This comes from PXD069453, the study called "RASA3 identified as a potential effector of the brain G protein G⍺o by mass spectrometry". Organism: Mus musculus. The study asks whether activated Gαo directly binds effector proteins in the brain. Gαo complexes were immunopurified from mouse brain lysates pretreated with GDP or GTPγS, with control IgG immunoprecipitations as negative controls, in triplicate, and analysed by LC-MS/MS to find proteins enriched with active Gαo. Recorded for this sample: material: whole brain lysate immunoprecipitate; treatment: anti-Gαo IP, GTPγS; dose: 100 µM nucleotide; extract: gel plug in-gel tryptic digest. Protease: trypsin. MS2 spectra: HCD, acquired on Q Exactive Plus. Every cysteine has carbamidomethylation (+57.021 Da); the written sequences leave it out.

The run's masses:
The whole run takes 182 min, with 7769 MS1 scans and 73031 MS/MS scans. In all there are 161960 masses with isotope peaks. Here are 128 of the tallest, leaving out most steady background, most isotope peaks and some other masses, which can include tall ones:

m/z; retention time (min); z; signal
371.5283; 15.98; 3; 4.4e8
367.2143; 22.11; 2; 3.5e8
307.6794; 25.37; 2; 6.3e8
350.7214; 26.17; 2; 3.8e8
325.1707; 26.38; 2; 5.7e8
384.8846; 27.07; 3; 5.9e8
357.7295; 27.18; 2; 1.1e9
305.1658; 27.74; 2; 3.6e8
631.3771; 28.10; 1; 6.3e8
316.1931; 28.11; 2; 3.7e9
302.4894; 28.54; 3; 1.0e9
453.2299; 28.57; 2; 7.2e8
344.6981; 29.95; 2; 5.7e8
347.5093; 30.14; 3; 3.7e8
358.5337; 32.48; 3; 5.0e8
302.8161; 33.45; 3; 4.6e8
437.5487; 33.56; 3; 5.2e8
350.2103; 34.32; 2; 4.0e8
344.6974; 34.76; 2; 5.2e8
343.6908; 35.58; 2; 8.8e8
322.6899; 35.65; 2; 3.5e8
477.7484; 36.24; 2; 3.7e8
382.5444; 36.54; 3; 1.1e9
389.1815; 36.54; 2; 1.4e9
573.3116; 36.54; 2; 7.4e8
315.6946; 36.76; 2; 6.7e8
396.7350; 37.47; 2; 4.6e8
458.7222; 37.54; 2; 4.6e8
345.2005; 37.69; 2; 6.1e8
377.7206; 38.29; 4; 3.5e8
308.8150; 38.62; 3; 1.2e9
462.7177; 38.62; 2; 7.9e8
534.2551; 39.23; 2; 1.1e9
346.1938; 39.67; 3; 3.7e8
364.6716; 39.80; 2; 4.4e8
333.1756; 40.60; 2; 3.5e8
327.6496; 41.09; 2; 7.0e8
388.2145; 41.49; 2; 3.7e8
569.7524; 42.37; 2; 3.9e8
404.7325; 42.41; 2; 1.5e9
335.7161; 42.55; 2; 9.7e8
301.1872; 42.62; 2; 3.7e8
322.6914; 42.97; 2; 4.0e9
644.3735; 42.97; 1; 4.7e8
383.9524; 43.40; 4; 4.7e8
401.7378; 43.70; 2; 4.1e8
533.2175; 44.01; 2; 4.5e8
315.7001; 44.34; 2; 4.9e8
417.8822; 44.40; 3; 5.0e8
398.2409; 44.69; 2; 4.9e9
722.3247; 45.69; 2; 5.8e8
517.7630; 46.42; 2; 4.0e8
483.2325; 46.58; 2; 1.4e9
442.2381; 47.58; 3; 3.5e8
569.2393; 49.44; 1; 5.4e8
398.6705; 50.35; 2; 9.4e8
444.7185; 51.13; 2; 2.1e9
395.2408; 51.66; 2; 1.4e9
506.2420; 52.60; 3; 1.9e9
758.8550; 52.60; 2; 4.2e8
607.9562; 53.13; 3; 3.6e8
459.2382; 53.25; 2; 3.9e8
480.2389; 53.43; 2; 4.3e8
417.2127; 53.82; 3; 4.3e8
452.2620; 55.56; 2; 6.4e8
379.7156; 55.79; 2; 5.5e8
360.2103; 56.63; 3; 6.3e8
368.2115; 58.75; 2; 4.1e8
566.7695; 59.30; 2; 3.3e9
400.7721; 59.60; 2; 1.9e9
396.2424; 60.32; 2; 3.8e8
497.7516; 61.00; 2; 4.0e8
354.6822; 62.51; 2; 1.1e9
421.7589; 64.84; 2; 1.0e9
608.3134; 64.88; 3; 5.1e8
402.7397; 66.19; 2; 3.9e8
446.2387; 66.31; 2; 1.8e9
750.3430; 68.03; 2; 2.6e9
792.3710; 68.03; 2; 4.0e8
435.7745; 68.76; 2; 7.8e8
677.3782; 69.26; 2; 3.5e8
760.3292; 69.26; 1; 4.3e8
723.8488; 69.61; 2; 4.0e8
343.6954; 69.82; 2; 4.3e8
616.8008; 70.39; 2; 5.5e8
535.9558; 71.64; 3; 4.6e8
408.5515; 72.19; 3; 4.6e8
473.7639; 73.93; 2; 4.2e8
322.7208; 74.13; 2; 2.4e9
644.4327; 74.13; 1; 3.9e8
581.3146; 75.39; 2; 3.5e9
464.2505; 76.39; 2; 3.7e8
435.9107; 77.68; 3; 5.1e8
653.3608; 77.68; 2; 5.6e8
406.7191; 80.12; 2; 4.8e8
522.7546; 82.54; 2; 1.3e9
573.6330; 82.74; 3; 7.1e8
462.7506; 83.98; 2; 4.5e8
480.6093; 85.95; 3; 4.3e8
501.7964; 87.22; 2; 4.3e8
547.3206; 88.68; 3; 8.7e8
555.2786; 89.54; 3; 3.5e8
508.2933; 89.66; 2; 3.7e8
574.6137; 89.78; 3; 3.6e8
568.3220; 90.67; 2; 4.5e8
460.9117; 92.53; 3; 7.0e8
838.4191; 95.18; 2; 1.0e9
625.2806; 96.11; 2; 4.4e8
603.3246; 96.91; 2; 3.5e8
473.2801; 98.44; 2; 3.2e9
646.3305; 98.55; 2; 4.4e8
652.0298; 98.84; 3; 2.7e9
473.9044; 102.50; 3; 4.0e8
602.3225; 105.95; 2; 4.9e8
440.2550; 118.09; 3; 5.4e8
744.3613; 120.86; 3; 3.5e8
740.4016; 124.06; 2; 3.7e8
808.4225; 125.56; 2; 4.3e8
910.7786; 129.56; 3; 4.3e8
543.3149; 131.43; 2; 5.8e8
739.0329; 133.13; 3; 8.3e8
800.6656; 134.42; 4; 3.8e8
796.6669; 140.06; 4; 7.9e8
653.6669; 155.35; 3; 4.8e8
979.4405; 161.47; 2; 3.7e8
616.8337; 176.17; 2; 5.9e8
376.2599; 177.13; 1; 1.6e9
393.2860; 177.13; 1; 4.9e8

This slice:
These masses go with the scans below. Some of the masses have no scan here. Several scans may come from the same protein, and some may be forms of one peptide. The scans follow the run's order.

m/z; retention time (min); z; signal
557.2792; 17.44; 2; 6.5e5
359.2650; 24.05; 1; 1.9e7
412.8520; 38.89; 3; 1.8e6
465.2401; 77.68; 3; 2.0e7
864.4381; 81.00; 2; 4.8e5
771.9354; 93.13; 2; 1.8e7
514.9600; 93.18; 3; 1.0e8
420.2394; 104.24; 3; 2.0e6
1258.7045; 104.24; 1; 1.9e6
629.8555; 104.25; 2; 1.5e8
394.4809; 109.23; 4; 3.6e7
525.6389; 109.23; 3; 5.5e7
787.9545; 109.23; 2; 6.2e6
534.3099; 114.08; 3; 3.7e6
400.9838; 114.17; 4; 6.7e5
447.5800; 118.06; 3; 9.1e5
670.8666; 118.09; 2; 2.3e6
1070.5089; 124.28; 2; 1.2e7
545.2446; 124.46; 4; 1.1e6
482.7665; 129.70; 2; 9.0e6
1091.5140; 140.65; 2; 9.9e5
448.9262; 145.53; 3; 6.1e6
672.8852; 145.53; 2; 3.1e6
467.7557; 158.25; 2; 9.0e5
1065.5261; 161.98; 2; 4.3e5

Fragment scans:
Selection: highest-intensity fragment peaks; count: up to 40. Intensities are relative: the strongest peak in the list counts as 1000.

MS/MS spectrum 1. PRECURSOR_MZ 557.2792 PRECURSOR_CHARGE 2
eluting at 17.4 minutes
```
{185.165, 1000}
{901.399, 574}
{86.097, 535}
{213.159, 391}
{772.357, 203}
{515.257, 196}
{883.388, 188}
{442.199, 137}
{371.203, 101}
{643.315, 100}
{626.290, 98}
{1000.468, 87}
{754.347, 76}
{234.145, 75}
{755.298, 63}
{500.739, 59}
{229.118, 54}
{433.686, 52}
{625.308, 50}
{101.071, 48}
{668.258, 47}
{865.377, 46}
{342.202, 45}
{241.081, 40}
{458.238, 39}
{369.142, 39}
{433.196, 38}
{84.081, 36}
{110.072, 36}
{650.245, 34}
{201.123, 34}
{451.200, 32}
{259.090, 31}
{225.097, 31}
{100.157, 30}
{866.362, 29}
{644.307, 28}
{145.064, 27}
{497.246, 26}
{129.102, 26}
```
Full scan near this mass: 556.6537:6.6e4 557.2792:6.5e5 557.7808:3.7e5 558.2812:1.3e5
Fragment matches: {"y2": 234.145, "y3": 371.203, "y4": 458.238, "y5": 515.257, "y6": 643.315, "y7": 772.357, "y8": 901.399, "y8++": 451.200, "y9": 1000.468, "y9++": 500.739, "b2": 213.159, "b3": 342.202, "y1-H2O": 129.102, "y5-H2O": 497.246, "y6-H2O": 625.308, "y6-NH3": 626.290, "y7-H2O": 754.347, "y8-H2O": 883.388, "y8-H2O++": 442.199, "a2": 185.165, "internal VQ(+0.98)-CO": 201.123, "internal SH": 225.097, "internal VQ(+0.98)": 229.118, "internal Q(+0.98)E-H2O": 241.081, "internal Q(+0.98)E": 259.090, "imm. K-NH3": 84.081, "imm. L/I": 86.097, "imm. Q": 101.071, "imm. H": 110.072}
Putative IDs:
  LVQ(+0.98)EQGSHSK [99%]

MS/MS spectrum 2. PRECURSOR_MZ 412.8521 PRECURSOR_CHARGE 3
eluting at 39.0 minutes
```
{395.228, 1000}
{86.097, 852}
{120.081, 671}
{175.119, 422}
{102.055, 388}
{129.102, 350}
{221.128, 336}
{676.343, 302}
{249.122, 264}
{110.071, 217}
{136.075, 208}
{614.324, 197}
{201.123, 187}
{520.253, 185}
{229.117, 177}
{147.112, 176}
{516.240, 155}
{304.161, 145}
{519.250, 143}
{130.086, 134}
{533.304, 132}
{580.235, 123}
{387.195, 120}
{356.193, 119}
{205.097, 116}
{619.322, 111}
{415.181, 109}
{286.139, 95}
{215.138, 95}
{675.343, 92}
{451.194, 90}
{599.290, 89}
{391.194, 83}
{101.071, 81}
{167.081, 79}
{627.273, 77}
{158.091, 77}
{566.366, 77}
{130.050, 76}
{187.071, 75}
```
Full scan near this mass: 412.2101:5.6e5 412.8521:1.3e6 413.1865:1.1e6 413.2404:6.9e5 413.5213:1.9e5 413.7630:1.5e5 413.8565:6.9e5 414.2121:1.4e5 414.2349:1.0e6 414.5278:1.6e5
Fragment matches: {"y1": 175.119, "y2": 304.161, "y3": 451.194, "y4": 580.235, "b2": 229.117, "b3": 286.139, "b4": 415.181, "y1-NH3": 158.091, "y3-CH4SO": 387.195, "y4-CH4SO": 516.240, "a2": 201.123, "imm. L/I": 86.097, "imm. E": 102.055}
Putative IDs:
  VEGELEEM(+15.99)ER [99%]

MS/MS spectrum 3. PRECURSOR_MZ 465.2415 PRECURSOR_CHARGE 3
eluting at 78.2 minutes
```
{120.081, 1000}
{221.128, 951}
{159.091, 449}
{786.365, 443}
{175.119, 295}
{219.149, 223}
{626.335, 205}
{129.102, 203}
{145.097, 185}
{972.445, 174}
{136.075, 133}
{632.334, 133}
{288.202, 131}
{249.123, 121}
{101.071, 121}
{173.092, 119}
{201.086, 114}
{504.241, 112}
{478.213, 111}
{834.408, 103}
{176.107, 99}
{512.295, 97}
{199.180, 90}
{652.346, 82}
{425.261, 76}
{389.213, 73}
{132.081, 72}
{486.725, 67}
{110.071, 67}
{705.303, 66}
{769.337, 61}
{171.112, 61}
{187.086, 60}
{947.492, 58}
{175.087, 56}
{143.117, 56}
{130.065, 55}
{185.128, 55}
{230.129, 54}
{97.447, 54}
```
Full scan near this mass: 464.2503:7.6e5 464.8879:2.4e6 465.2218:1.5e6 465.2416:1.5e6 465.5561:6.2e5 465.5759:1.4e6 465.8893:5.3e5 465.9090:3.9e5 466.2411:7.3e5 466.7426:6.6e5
Fragment matches: {"y1": 175.119, "y3": 389.213, "y4": 504.241, "y5": 632.334, "y6": 834.408, "y7": 947.492, "a2": 219.149, "imm. F": 120.081, "imm. W": 159.091}
Putative IDs:
  FVAELW(+15.99)KDVDR [65%]

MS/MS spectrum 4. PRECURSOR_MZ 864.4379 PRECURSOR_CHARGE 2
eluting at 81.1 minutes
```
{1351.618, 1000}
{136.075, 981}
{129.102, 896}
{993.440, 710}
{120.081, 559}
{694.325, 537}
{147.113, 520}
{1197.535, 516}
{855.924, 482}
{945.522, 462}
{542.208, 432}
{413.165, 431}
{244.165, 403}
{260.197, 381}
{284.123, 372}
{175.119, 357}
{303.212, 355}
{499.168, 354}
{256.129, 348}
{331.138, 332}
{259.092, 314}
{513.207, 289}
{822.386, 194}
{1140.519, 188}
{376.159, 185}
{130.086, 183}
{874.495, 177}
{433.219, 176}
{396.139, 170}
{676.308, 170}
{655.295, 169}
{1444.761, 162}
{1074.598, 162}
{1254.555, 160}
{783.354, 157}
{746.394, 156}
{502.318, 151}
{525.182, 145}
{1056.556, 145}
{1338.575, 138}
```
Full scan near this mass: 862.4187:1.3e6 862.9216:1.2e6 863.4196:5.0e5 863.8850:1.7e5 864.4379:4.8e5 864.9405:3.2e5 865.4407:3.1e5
Fragment matches: {"y1": 147.113, "y2": 260.197, "y4": 502.318, "y6": 746.394, "y7": 874.495, "y8": 945.522, "y12": 1444.761, "b2": 284.123, "b3": 413.165, "b4": 542.208, "b5": 655.295, "b6": 783.354, "y1-H2O": 129.102, "y1-NH3": 130.086, "y9-NH3": 1056.556, "b3-NH3": 396.139, "b4-NH3": 525.182, "b11-NH3": 1338.575, "a2": 256.129, "prec-NH3++": 855.924}
Putative IDs:
  (+26.02)-QEEELQAKDEELLK [90%]

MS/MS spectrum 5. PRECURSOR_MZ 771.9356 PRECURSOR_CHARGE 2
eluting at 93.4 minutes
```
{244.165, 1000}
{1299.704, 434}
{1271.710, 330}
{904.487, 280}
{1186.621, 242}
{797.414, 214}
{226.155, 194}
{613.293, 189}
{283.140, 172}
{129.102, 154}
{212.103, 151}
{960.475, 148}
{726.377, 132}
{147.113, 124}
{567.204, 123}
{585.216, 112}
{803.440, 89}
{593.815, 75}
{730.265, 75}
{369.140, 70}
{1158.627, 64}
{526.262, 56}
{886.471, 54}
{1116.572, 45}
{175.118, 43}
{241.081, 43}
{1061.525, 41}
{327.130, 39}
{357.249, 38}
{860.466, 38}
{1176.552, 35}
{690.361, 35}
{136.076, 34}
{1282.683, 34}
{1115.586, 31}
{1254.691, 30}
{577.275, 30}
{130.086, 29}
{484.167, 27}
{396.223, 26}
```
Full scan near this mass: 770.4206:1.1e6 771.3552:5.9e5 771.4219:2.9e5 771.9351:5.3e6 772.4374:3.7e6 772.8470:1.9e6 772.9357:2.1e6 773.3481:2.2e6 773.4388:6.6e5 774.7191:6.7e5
Fragment matches: {"y1": 147.113, "y2": 244.165, "y3": 357.249, "b4": 577.275, "b5": 690.361, "b6": 803.440, "b7": 904.487, "b9": 1115.586, "b10": 1186.621, "b10++": 593.815, "b11": 1299.704, "y1-H2O": 129.102, "y1-NH3": 130.086, "y2-H2O": 226.155, "b7-H2O": 886.471, "b11-NH3": 1282.683, "a10": 1158.627, "a11": 1271.710, "internal PN": 212.103, "internal PNA": 283.140, "internal PNAI": 396.223, "imm. Y": 136.076}
Putative IDs:
  QRYEILTPNAIPK [99%]

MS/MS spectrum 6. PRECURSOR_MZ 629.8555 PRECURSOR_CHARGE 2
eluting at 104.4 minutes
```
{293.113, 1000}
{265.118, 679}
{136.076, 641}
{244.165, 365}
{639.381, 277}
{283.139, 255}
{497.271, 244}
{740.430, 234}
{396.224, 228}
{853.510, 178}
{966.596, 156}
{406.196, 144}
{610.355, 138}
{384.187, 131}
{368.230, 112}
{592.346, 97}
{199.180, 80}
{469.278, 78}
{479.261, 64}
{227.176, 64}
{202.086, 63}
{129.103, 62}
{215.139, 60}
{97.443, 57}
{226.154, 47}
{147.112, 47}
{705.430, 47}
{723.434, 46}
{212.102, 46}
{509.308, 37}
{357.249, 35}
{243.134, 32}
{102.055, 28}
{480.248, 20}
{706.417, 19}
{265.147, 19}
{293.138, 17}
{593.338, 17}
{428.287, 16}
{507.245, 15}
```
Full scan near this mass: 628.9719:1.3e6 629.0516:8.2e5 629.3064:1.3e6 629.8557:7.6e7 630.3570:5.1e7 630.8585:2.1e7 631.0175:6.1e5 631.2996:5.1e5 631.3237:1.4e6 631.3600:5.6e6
Compared with scan 5, the neutral mass is about 284.16 Da lighter. Recurring here: scan 5's y1, y2 and y3. Moved by the same mass: scan 5's b4 to 293.113 (b2 here), b5 to 406.196 (b3 here).
Fragment matches: {"y1": 147.112, "y2": 244.165, "y3": 357.249, "y4": 428.287, "y6": 639.381, "y7": 740.430, "y8": 853.510, "y9": 966.596, "b2": 293.113, "b3": 406.196, "y1-H2O": 129.103, "y2-H2O": 226.154, "a2": 265.118, "internal IL-CO": 199.180, "internal PN": 212.102, "internal LT": 215.139, "internal IL": 227.176, "internal EI": 243.134, "internal PNA": 283.139, "internal TPNA": 384.187, "internal PNAI": 396.224, "imm. E": 102.055, "imm. Y": 136.076}
Putative IDs:
  YEILTPNAIPK [99%]

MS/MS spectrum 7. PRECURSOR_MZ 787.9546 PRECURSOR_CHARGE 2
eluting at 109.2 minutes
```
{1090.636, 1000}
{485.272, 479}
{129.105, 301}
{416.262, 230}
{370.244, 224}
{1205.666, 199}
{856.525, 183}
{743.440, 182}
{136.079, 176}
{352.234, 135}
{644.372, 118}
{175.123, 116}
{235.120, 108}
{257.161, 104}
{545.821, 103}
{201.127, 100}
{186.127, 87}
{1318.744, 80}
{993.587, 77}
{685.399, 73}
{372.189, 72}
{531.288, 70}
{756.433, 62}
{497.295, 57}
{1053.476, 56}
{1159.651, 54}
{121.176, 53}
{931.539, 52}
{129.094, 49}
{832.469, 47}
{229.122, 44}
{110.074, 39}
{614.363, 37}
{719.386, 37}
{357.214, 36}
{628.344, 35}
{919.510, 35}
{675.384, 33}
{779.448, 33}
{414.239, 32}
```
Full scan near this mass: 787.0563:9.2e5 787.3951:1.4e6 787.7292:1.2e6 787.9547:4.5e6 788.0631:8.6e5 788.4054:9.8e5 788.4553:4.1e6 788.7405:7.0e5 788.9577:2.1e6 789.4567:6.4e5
Fragment matches: {"y3": 416.262, "y4": 531.288, "y5": 644.372, "y6": 743.440, "y7": 856.525, "y8": 993.587, "y8++": 497.295, "y9": 1090.636, "y9++": 545.821, "y10": 1205.666, "y11": 1318.744, "b3": 257.161, "b4": 370.244, "b5": 485.272, "b7": 719.386, "b8": 832.469, "b9": 931.539, "b11": 1159.651, "b4-H2O": 352.234, "prec-NH3++": 779.448, "internal PH": 235.120, "internal KLD": 357.214, "internal PHLVLD": 675.384}
Putative IDs:
  AGKLDPHLVLDQLR [99%]

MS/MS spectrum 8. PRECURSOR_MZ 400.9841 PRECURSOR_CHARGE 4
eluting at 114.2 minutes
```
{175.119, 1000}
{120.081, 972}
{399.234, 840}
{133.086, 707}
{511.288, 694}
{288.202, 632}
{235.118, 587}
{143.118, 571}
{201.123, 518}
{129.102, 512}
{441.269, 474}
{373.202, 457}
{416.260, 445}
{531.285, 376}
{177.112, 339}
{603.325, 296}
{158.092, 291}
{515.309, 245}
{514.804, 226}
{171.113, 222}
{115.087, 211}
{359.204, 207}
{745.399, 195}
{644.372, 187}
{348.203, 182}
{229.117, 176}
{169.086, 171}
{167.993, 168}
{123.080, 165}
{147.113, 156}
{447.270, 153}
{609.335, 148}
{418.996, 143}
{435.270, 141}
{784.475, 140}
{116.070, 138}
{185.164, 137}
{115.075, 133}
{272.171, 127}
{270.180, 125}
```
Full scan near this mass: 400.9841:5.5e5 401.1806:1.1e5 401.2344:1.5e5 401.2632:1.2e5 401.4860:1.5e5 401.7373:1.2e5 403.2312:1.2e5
Against scan 7, this peptide measures about 26.01 Da heavier. The peaks in common include that scan's y3, y4 and y5. Shifted by that mass: scan 7's b5 to 511.288, b7 to 745.399.
Fragment matches: {"y1": 175.119, "y2": 288.202, "y3": 416.260, "y4": 531.285, "y5": 644.372, "b5": 511.288, "b7": 745.399, "b7++": 373.202, "y1-NH3": 158.092, "y3-NH3": 399.234, "b3-H2O++": 133.086, "internal LD-CO": 201.123, "internal LD": 229.117, "internal PH": 235.118, "internal PHL": 348.203, "internal LVLD": 441.269, "internal PHLV": 447.270}
Putative IDs:
  (+26.02)-AGKLDPHLVLDQLR [85%]

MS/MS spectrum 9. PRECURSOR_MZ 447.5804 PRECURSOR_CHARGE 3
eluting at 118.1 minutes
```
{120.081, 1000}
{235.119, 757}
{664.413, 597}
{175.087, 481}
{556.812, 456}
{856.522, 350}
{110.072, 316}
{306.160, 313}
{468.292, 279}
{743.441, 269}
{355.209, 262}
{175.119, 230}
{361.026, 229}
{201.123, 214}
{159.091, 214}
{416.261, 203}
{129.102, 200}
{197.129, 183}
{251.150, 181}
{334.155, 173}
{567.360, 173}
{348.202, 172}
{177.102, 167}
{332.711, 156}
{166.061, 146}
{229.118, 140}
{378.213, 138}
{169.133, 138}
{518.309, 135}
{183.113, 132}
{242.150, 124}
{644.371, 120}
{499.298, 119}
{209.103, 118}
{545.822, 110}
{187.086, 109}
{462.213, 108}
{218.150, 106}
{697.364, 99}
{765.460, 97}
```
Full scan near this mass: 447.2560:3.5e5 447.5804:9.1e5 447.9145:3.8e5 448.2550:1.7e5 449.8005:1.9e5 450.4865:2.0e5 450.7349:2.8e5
Relative to scan 7, the neutral mass is about 234.18 Da lighter. Recurring here: that scan's y3, y5, y6, y7 and y9++. Shifted by that mass: that scan's b9 to 697.364 (b6 here).
Fragment matches: {"y1": 175.119, "y3": 416.261, "y5": 644.371, "y6": 743.441, "y7": 856.522, "y9++": 545.822, "b6": 697.364, "imm. H": 110.072}
Putative IDs:
  LDPHLVLDQLR, carrying a sodium ion in place of a proton (+21.982 Da) at an undetermined site [90%]

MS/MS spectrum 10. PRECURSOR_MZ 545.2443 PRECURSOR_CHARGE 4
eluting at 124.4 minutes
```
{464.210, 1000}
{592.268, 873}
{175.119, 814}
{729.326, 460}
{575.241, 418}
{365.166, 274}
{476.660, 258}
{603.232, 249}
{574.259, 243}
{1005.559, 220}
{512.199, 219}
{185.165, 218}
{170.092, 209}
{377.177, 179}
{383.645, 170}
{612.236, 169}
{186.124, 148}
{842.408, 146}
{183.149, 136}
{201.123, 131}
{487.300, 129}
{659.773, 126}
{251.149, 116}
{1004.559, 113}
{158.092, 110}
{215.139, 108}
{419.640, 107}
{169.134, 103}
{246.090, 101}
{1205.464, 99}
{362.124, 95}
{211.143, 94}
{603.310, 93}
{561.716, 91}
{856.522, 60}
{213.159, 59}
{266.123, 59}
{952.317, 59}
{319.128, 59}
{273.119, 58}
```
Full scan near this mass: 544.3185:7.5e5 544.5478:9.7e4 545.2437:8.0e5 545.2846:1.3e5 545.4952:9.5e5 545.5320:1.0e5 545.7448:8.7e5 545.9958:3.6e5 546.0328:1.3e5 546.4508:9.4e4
Fragment matches: {"y1": 175.119, "y3": 377.177, "y4": 464.210, "y5": 592.268, "y6": 729.326, "y6++": 365.166, "y7": 842.408, "b2": 246.090, "b8": 952.317, "y1-NH3": 158.092, "y2-NH3": 273.119, "y5-H2O": 574.259, "y5-NH3": 575.241, "b11-H2O": 1205.464, "internal PL-CO": 183.149, "internal PL": 211.143, "internal TL": 215.139, "internal LH": 251.149, "internal HQ": 266.123}
Putative IDs:
  NMDPLNDNVATLLHQSSDR + a calcium ion in place of two protons (+37.947 Da) (site open) [40%]

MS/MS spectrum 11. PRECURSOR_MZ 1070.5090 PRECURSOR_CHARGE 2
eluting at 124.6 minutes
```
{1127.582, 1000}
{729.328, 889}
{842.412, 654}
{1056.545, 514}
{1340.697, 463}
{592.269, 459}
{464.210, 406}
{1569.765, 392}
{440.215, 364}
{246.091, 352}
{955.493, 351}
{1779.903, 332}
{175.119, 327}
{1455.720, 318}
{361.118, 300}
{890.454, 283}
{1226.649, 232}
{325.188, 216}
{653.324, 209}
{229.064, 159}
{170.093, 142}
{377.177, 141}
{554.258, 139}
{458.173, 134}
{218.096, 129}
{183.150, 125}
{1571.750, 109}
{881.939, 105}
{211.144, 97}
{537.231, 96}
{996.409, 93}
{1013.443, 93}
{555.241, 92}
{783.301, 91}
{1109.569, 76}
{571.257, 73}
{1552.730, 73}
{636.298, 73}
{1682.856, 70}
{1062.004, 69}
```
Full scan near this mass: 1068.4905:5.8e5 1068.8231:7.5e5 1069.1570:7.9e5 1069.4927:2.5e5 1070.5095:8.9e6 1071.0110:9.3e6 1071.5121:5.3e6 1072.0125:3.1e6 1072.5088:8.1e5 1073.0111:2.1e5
Fragment matches: {"y1": 175.119, "y3": 377.177, "y4": 464.210, "y5": 592.269, "y6": 729.328, "y7": 842.412, "y8": 955.493, "y9": 1056.545, "y10": 1127.582, "y11": 1226.649, "y12": 1340.697, "y13": 1455.720, "y14": 1569.765, "y15": 1682.856, "y16": 1779.903, "y16++": 890.454, "b2": 246.091, "b3": 361.118, "b4": 458.173, "b5": 571.257, "b9": 1013.443, "y10-H2O": 1109.569, "y14-NH3": 1552.730, "y16-NH3++": 881.939, "b2-NH3": 229.064, "b7-NH3": 783.301, "b9-NH3": 996.409, "a2": 218.096, "prec-NH3++": 1062.004, "internal PL-CO": 183.150, "internal PL": 211.144, "internal PLN": 325.188, "internal DPLN": 440.215, "internal PLNDN": 554.258, "internal PLNDNV": 653.324}
Putative IDs:
  NMDPLNDNVATLLHQSSDR [99%]

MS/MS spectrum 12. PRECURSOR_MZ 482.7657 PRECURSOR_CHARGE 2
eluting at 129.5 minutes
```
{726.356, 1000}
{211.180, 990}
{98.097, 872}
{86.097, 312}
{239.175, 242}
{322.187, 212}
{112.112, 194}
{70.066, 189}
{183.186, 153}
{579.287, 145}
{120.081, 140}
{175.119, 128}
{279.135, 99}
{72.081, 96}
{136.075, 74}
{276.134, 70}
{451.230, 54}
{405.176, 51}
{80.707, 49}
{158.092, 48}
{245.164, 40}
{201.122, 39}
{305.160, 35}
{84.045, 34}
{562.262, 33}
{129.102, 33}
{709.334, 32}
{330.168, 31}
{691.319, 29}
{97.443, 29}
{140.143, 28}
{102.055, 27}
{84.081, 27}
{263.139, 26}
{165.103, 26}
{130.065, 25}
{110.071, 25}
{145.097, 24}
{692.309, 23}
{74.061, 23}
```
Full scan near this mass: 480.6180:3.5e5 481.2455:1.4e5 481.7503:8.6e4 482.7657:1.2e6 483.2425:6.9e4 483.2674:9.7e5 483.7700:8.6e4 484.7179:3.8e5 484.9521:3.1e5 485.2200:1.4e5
Fragment matches: {"y1": 175.119, "y2": 322.187, "y3": 451.230, "y4": 579.287, "y5": 726.356, "b2": 239.175, "y1-NH3": 158.092, "y2-NH3": 305.160, "y4-NH3": 562.262, "y5-NH3": 709.334, "a1": 112.112, "a2": 211.180, "internal FQ": 276.134, "internal FQE": 405.176, "imm. V": 72.081, "imm. E-H2O": 84.045, "imm. L/I": 86.097, "imm. E": 102.055, "imm. F": 120.081}
Putative IDs:
  (+26.02)-IVFQEFR [85%]

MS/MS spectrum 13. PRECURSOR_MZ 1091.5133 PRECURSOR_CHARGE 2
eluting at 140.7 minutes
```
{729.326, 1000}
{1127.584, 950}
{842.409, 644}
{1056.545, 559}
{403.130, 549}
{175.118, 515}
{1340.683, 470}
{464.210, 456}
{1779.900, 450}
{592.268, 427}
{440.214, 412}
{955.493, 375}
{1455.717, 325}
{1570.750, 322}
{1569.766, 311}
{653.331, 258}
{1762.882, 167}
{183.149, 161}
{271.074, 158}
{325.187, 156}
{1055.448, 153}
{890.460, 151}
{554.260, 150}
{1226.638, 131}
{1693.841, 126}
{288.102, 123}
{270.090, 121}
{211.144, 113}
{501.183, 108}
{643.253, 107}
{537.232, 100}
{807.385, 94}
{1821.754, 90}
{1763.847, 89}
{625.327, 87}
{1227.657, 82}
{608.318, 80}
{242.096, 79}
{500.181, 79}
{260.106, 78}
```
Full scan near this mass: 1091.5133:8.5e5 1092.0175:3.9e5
Relative to scan 11, this peptide measures about 42.01 Da heavier. Recurring here: that scan's y9, y10, y11, y12, y13, y14, y16 and y16++. Shifted by that mass: that scan's b2 to 288.102, b3 to 403.130, b4 to 500.181, b9 to 1055.448.
Fragment matches: {"y1": 175.118, "y4": 464.210, "y5": 592.268, "y6": 729.326, "y7": 842.409, "y8": 955.493, "y9": 1056.545, "y10": 1127.584, "y11": 1226.638, "y12": 1340.683, "y13": 1455.717, "y14": 1569.766, "y16": 1779.900, "y16++": 890.460, "b2": 288.102, "b3": 403.130, "b4": 500.181, "b9": 1055.448, "y16-NH3": 1762.882, "b2-H2O": 270.090, "b2-NH3": 271.074, "a2": 260.106, "internal PL-CO": 183.149, "internal PL": 211.144, "internal PLN": 325.187, "internal DPLN": 440.214, "internal PLNDN": 554.260}
Putative IDs:
  (+42.01)-NMDPLNDNVATLLHQSSDR [80%]

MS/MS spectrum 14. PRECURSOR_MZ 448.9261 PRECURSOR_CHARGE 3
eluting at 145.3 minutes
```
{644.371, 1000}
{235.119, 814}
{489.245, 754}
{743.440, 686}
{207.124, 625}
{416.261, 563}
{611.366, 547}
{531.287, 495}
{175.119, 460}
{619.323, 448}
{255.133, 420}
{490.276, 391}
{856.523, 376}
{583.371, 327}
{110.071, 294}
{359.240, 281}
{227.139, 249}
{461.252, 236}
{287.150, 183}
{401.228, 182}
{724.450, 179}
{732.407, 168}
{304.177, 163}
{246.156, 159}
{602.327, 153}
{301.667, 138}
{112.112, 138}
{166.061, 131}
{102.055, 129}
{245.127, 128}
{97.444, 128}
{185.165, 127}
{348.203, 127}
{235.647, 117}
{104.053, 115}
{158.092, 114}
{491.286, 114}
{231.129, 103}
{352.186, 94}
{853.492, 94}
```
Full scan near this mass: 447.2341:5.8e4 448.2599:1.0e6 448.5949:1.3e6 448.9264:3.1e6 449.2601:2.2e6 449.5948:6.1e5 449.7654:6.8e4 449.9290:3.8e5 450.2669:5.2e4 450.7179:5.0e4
Against scan 8, the neutral mass is about 256.15 Da lighter. Shared peaks include that scan's y1, y3, y4 and y5. Moved by the same mass, divided by the ion's charge: scan 8's b5 to 255.133 (b2 here), b7 to 489.245 (b4 here), b7++ to 245.127 (b4++ here).
Fragment matches: {"y1": 175.119, "y3": 416.261, "y4": 531.287, "y5": 644.371, "y6": 743.440, "y7": 856.523, "b2": 255.133, "b3": 352.186, "b4": 489.245, "b4++": 245.127, "b5": 602.327, "b5++": 301.667, "y1-NH3": 158.092, "a1": 112.112, "a2": 227.139, "a4": 461.252, "internal PH-CO": 207.124, "internal PH": 235.119, "internal PHL": 348.203, "imm. H": 110.071}
Putative IDs:
  (+26.02)-LDPHLVLDQLR [90%]

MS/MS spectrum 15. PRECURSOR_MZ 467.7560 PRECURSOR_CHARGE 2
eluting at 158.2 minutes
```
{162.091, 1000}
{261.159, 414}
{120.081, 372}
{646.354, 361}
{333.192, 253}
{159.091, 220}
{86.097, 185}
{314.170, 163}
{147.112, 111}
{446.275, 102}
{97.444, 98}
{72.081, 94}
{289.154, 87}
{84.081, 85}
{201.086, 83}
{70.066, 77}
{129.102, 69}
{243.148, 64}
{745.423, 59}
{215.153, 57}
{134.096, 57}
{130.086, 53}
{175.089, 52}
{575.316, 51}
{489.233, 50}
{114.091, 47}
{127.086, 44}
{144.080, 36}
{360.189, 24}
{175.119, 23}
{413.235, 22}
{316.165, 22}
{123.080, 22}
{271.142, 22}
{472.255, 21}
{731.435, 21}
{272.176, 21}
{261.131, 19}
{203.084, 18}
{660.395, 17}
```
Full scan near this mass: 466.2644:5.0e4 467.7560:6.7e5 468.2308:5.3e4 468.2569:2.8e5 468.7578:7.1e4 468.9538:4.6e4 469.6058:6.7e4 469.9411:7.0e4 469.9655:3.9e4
Fragment matches: {"y1": 147.112, "y2": 333.192, "y3": 446.275, "y4": 575.316, "y5": 646.354, "y6": 745.423, "b2": 289.154, "b3": 360.189, "b4": 489.233, "y1-H2O": 129.102, "y1-NH3": 130.086, "y2-NH3": 316.165, "b2-H2O": 271.142, "a1": 162.091, "a2": 261.159, "internal AE": 201.086, "internal AEL": 314.170, "internal VAEL": 413.235, "imm. V": 72.081, "imm. K-NH3": 84.081, "imm. L/I": 86.097, "imm. F": 120.081, "imm. W": 159.091}
Putative IDs:
  (+42.01)-FVAELWK [85%]

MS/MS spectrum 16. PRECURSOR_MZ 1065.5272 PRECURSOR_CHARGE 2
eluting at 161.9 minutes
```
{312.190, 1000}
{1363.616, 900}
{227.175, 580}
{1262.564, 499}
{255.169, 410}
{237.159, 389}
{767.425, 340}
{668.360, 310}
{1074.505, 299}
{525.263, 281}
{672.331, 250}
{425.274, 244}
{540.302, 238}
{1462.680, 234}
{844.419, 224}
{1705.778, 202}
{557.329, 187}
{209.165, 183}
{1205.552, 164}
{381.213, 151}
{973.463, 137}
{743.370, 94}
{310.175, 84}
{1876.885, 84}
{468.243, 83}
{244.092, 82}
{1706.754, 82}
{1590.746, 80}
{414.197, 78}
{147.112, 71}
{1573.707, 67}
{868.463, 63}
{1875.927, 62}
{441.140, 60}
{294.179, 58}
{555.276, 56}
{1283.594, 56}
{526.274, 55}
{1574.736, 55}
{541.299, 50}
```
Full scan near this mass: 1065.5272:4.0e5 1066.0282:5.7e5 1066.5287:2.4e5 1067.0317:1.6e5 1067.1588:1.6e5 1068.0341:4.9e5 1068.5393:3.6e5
Fragment matches: {"y1": 147.112, "y2": 310.175, "y3": 381.213, "y4": 468.243, "y5": 525.263, "y6": 672.331, "y7": 743.370, "y8": 844.419, "y9": 973.463, "y10": 1074.505, "y11": 1205.552, "y12": 1262.564, "y13": 1363.616, "y14": 1462.680, "y15": 1590.746, "y16": 1705.778, "b2": 255.169, "b3": 312.190, "b4": 425.274, "b5": 540.302, "b6": 668.360, "b7": 767.425, "b8": 868.463, "y15-NH3": 1573.707, "b2-H2O": 237.159, "b3-H2O": 294.179, "a2": 227.175, "internal DQ": 244.092, "internal GLDQ": 414.197}
Putative IDs:
  (+42.01)-IVGLDQVTGMTETAFGSAYK [85%]

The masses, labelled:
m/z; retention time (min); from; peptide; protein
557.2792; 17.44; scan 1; LVQ(+0.98)EQGSHSK; Myh10
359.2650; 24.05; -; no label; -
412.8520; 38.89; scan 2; VEGELEEM(+15.99)ER; Myh10
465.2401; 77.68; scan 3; FVAELW(+15.99)KDVDR (uncertain); Myh10, if the peptide is right
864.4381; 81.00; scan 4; (+26.02)-QEEELQAKDEELLK; Myh10
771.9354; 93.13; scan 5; QRYEILTPNAIPK; Myh10 (or a close relative)
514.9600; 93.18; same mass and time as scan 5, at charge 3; QRYEILTPNAIPK; Myh10 (or a close relative)
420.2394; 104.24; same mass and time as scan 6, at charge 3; YEILTPNAIPK; Myh10 (or a close relative)
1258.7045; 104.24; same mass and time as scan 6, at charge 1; YEILTPNAIPK; Myh10 (or a close relative)
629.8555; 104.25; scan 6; YEILTPNAIPK; Myh10 (or a close relative)
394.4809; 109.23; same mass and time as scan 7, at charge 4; AGKLDPHLVLDQLR; Myh10 (or a close relative)
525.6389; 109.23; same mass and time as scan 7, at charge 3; AGKLDPHLVLDQLR; Myh10 (or a close relative)
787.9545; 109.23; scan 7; AGKLDPHLVLDQLR; Myh10 (or a close relative)
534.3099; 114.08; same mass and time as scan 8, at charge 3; (+26.02)-AGKLDPHLVLDQLR; Myh10 (or a close relative)
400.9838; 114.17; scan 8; (+26.02)-AGKLDPHLVLDQLR; Myh10 (or a close relative)
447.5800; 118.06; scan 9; LDPHLVLDQLR + a sodium ion in place of a proton (+21.982 Da) (site open); Myh10 (or a close relative)
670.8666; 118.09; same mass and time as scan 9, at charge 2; LDPHLVLDQLR with a sodium ion in place of a proton (+21.982 Da); the site is not settled; Myh10 (or a close relative)
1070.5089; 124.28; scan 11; NMDPLNDNVATLLHQSSDR; Myh10
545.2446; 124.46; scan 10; NMDPLNDNVATLLHQSSDR with a calcium ion in place of two protons (+37.947 Da); the site is not settled (only a guess); Myh10, if the peptide is right
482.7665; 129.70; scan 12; (+26.02)-IVFQEFR; Myh10 (or a close relative)
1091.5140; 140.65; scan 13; (+42.01)-NMDPLNDNVATLLHQSSDR (uncertain); Myh10, if the peptide is right
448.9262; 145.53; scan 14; (+26.02)-LDPHLVLDQLR; Myh10 (or a close relative)
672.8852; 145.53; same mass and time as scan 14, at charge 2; (+26.02)-LDPHLVLDQLR; Myh10 (or a close relative)
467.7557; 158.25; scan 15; (+42.01)-FVAELWK; Myh10
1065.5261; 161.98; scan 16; (+42.01)-IVGLDQVTGMTETAFGSAYK; Myh10

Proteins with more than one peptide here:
- Scans 1, 2, 4, 5, 6, 7, 8, 9, 11, 12, 14, 15 and 16: 11 peptides of Myosin-10 (Myh10, Q61879). These scans cover residues 553-562, 595-620, 625-644, 687-700, 719-738, 850-863 and 871-880 of its 1976 residues. 5 of the peptides could also come from a close relative. Scans 3, 10 and 13 may belong here too.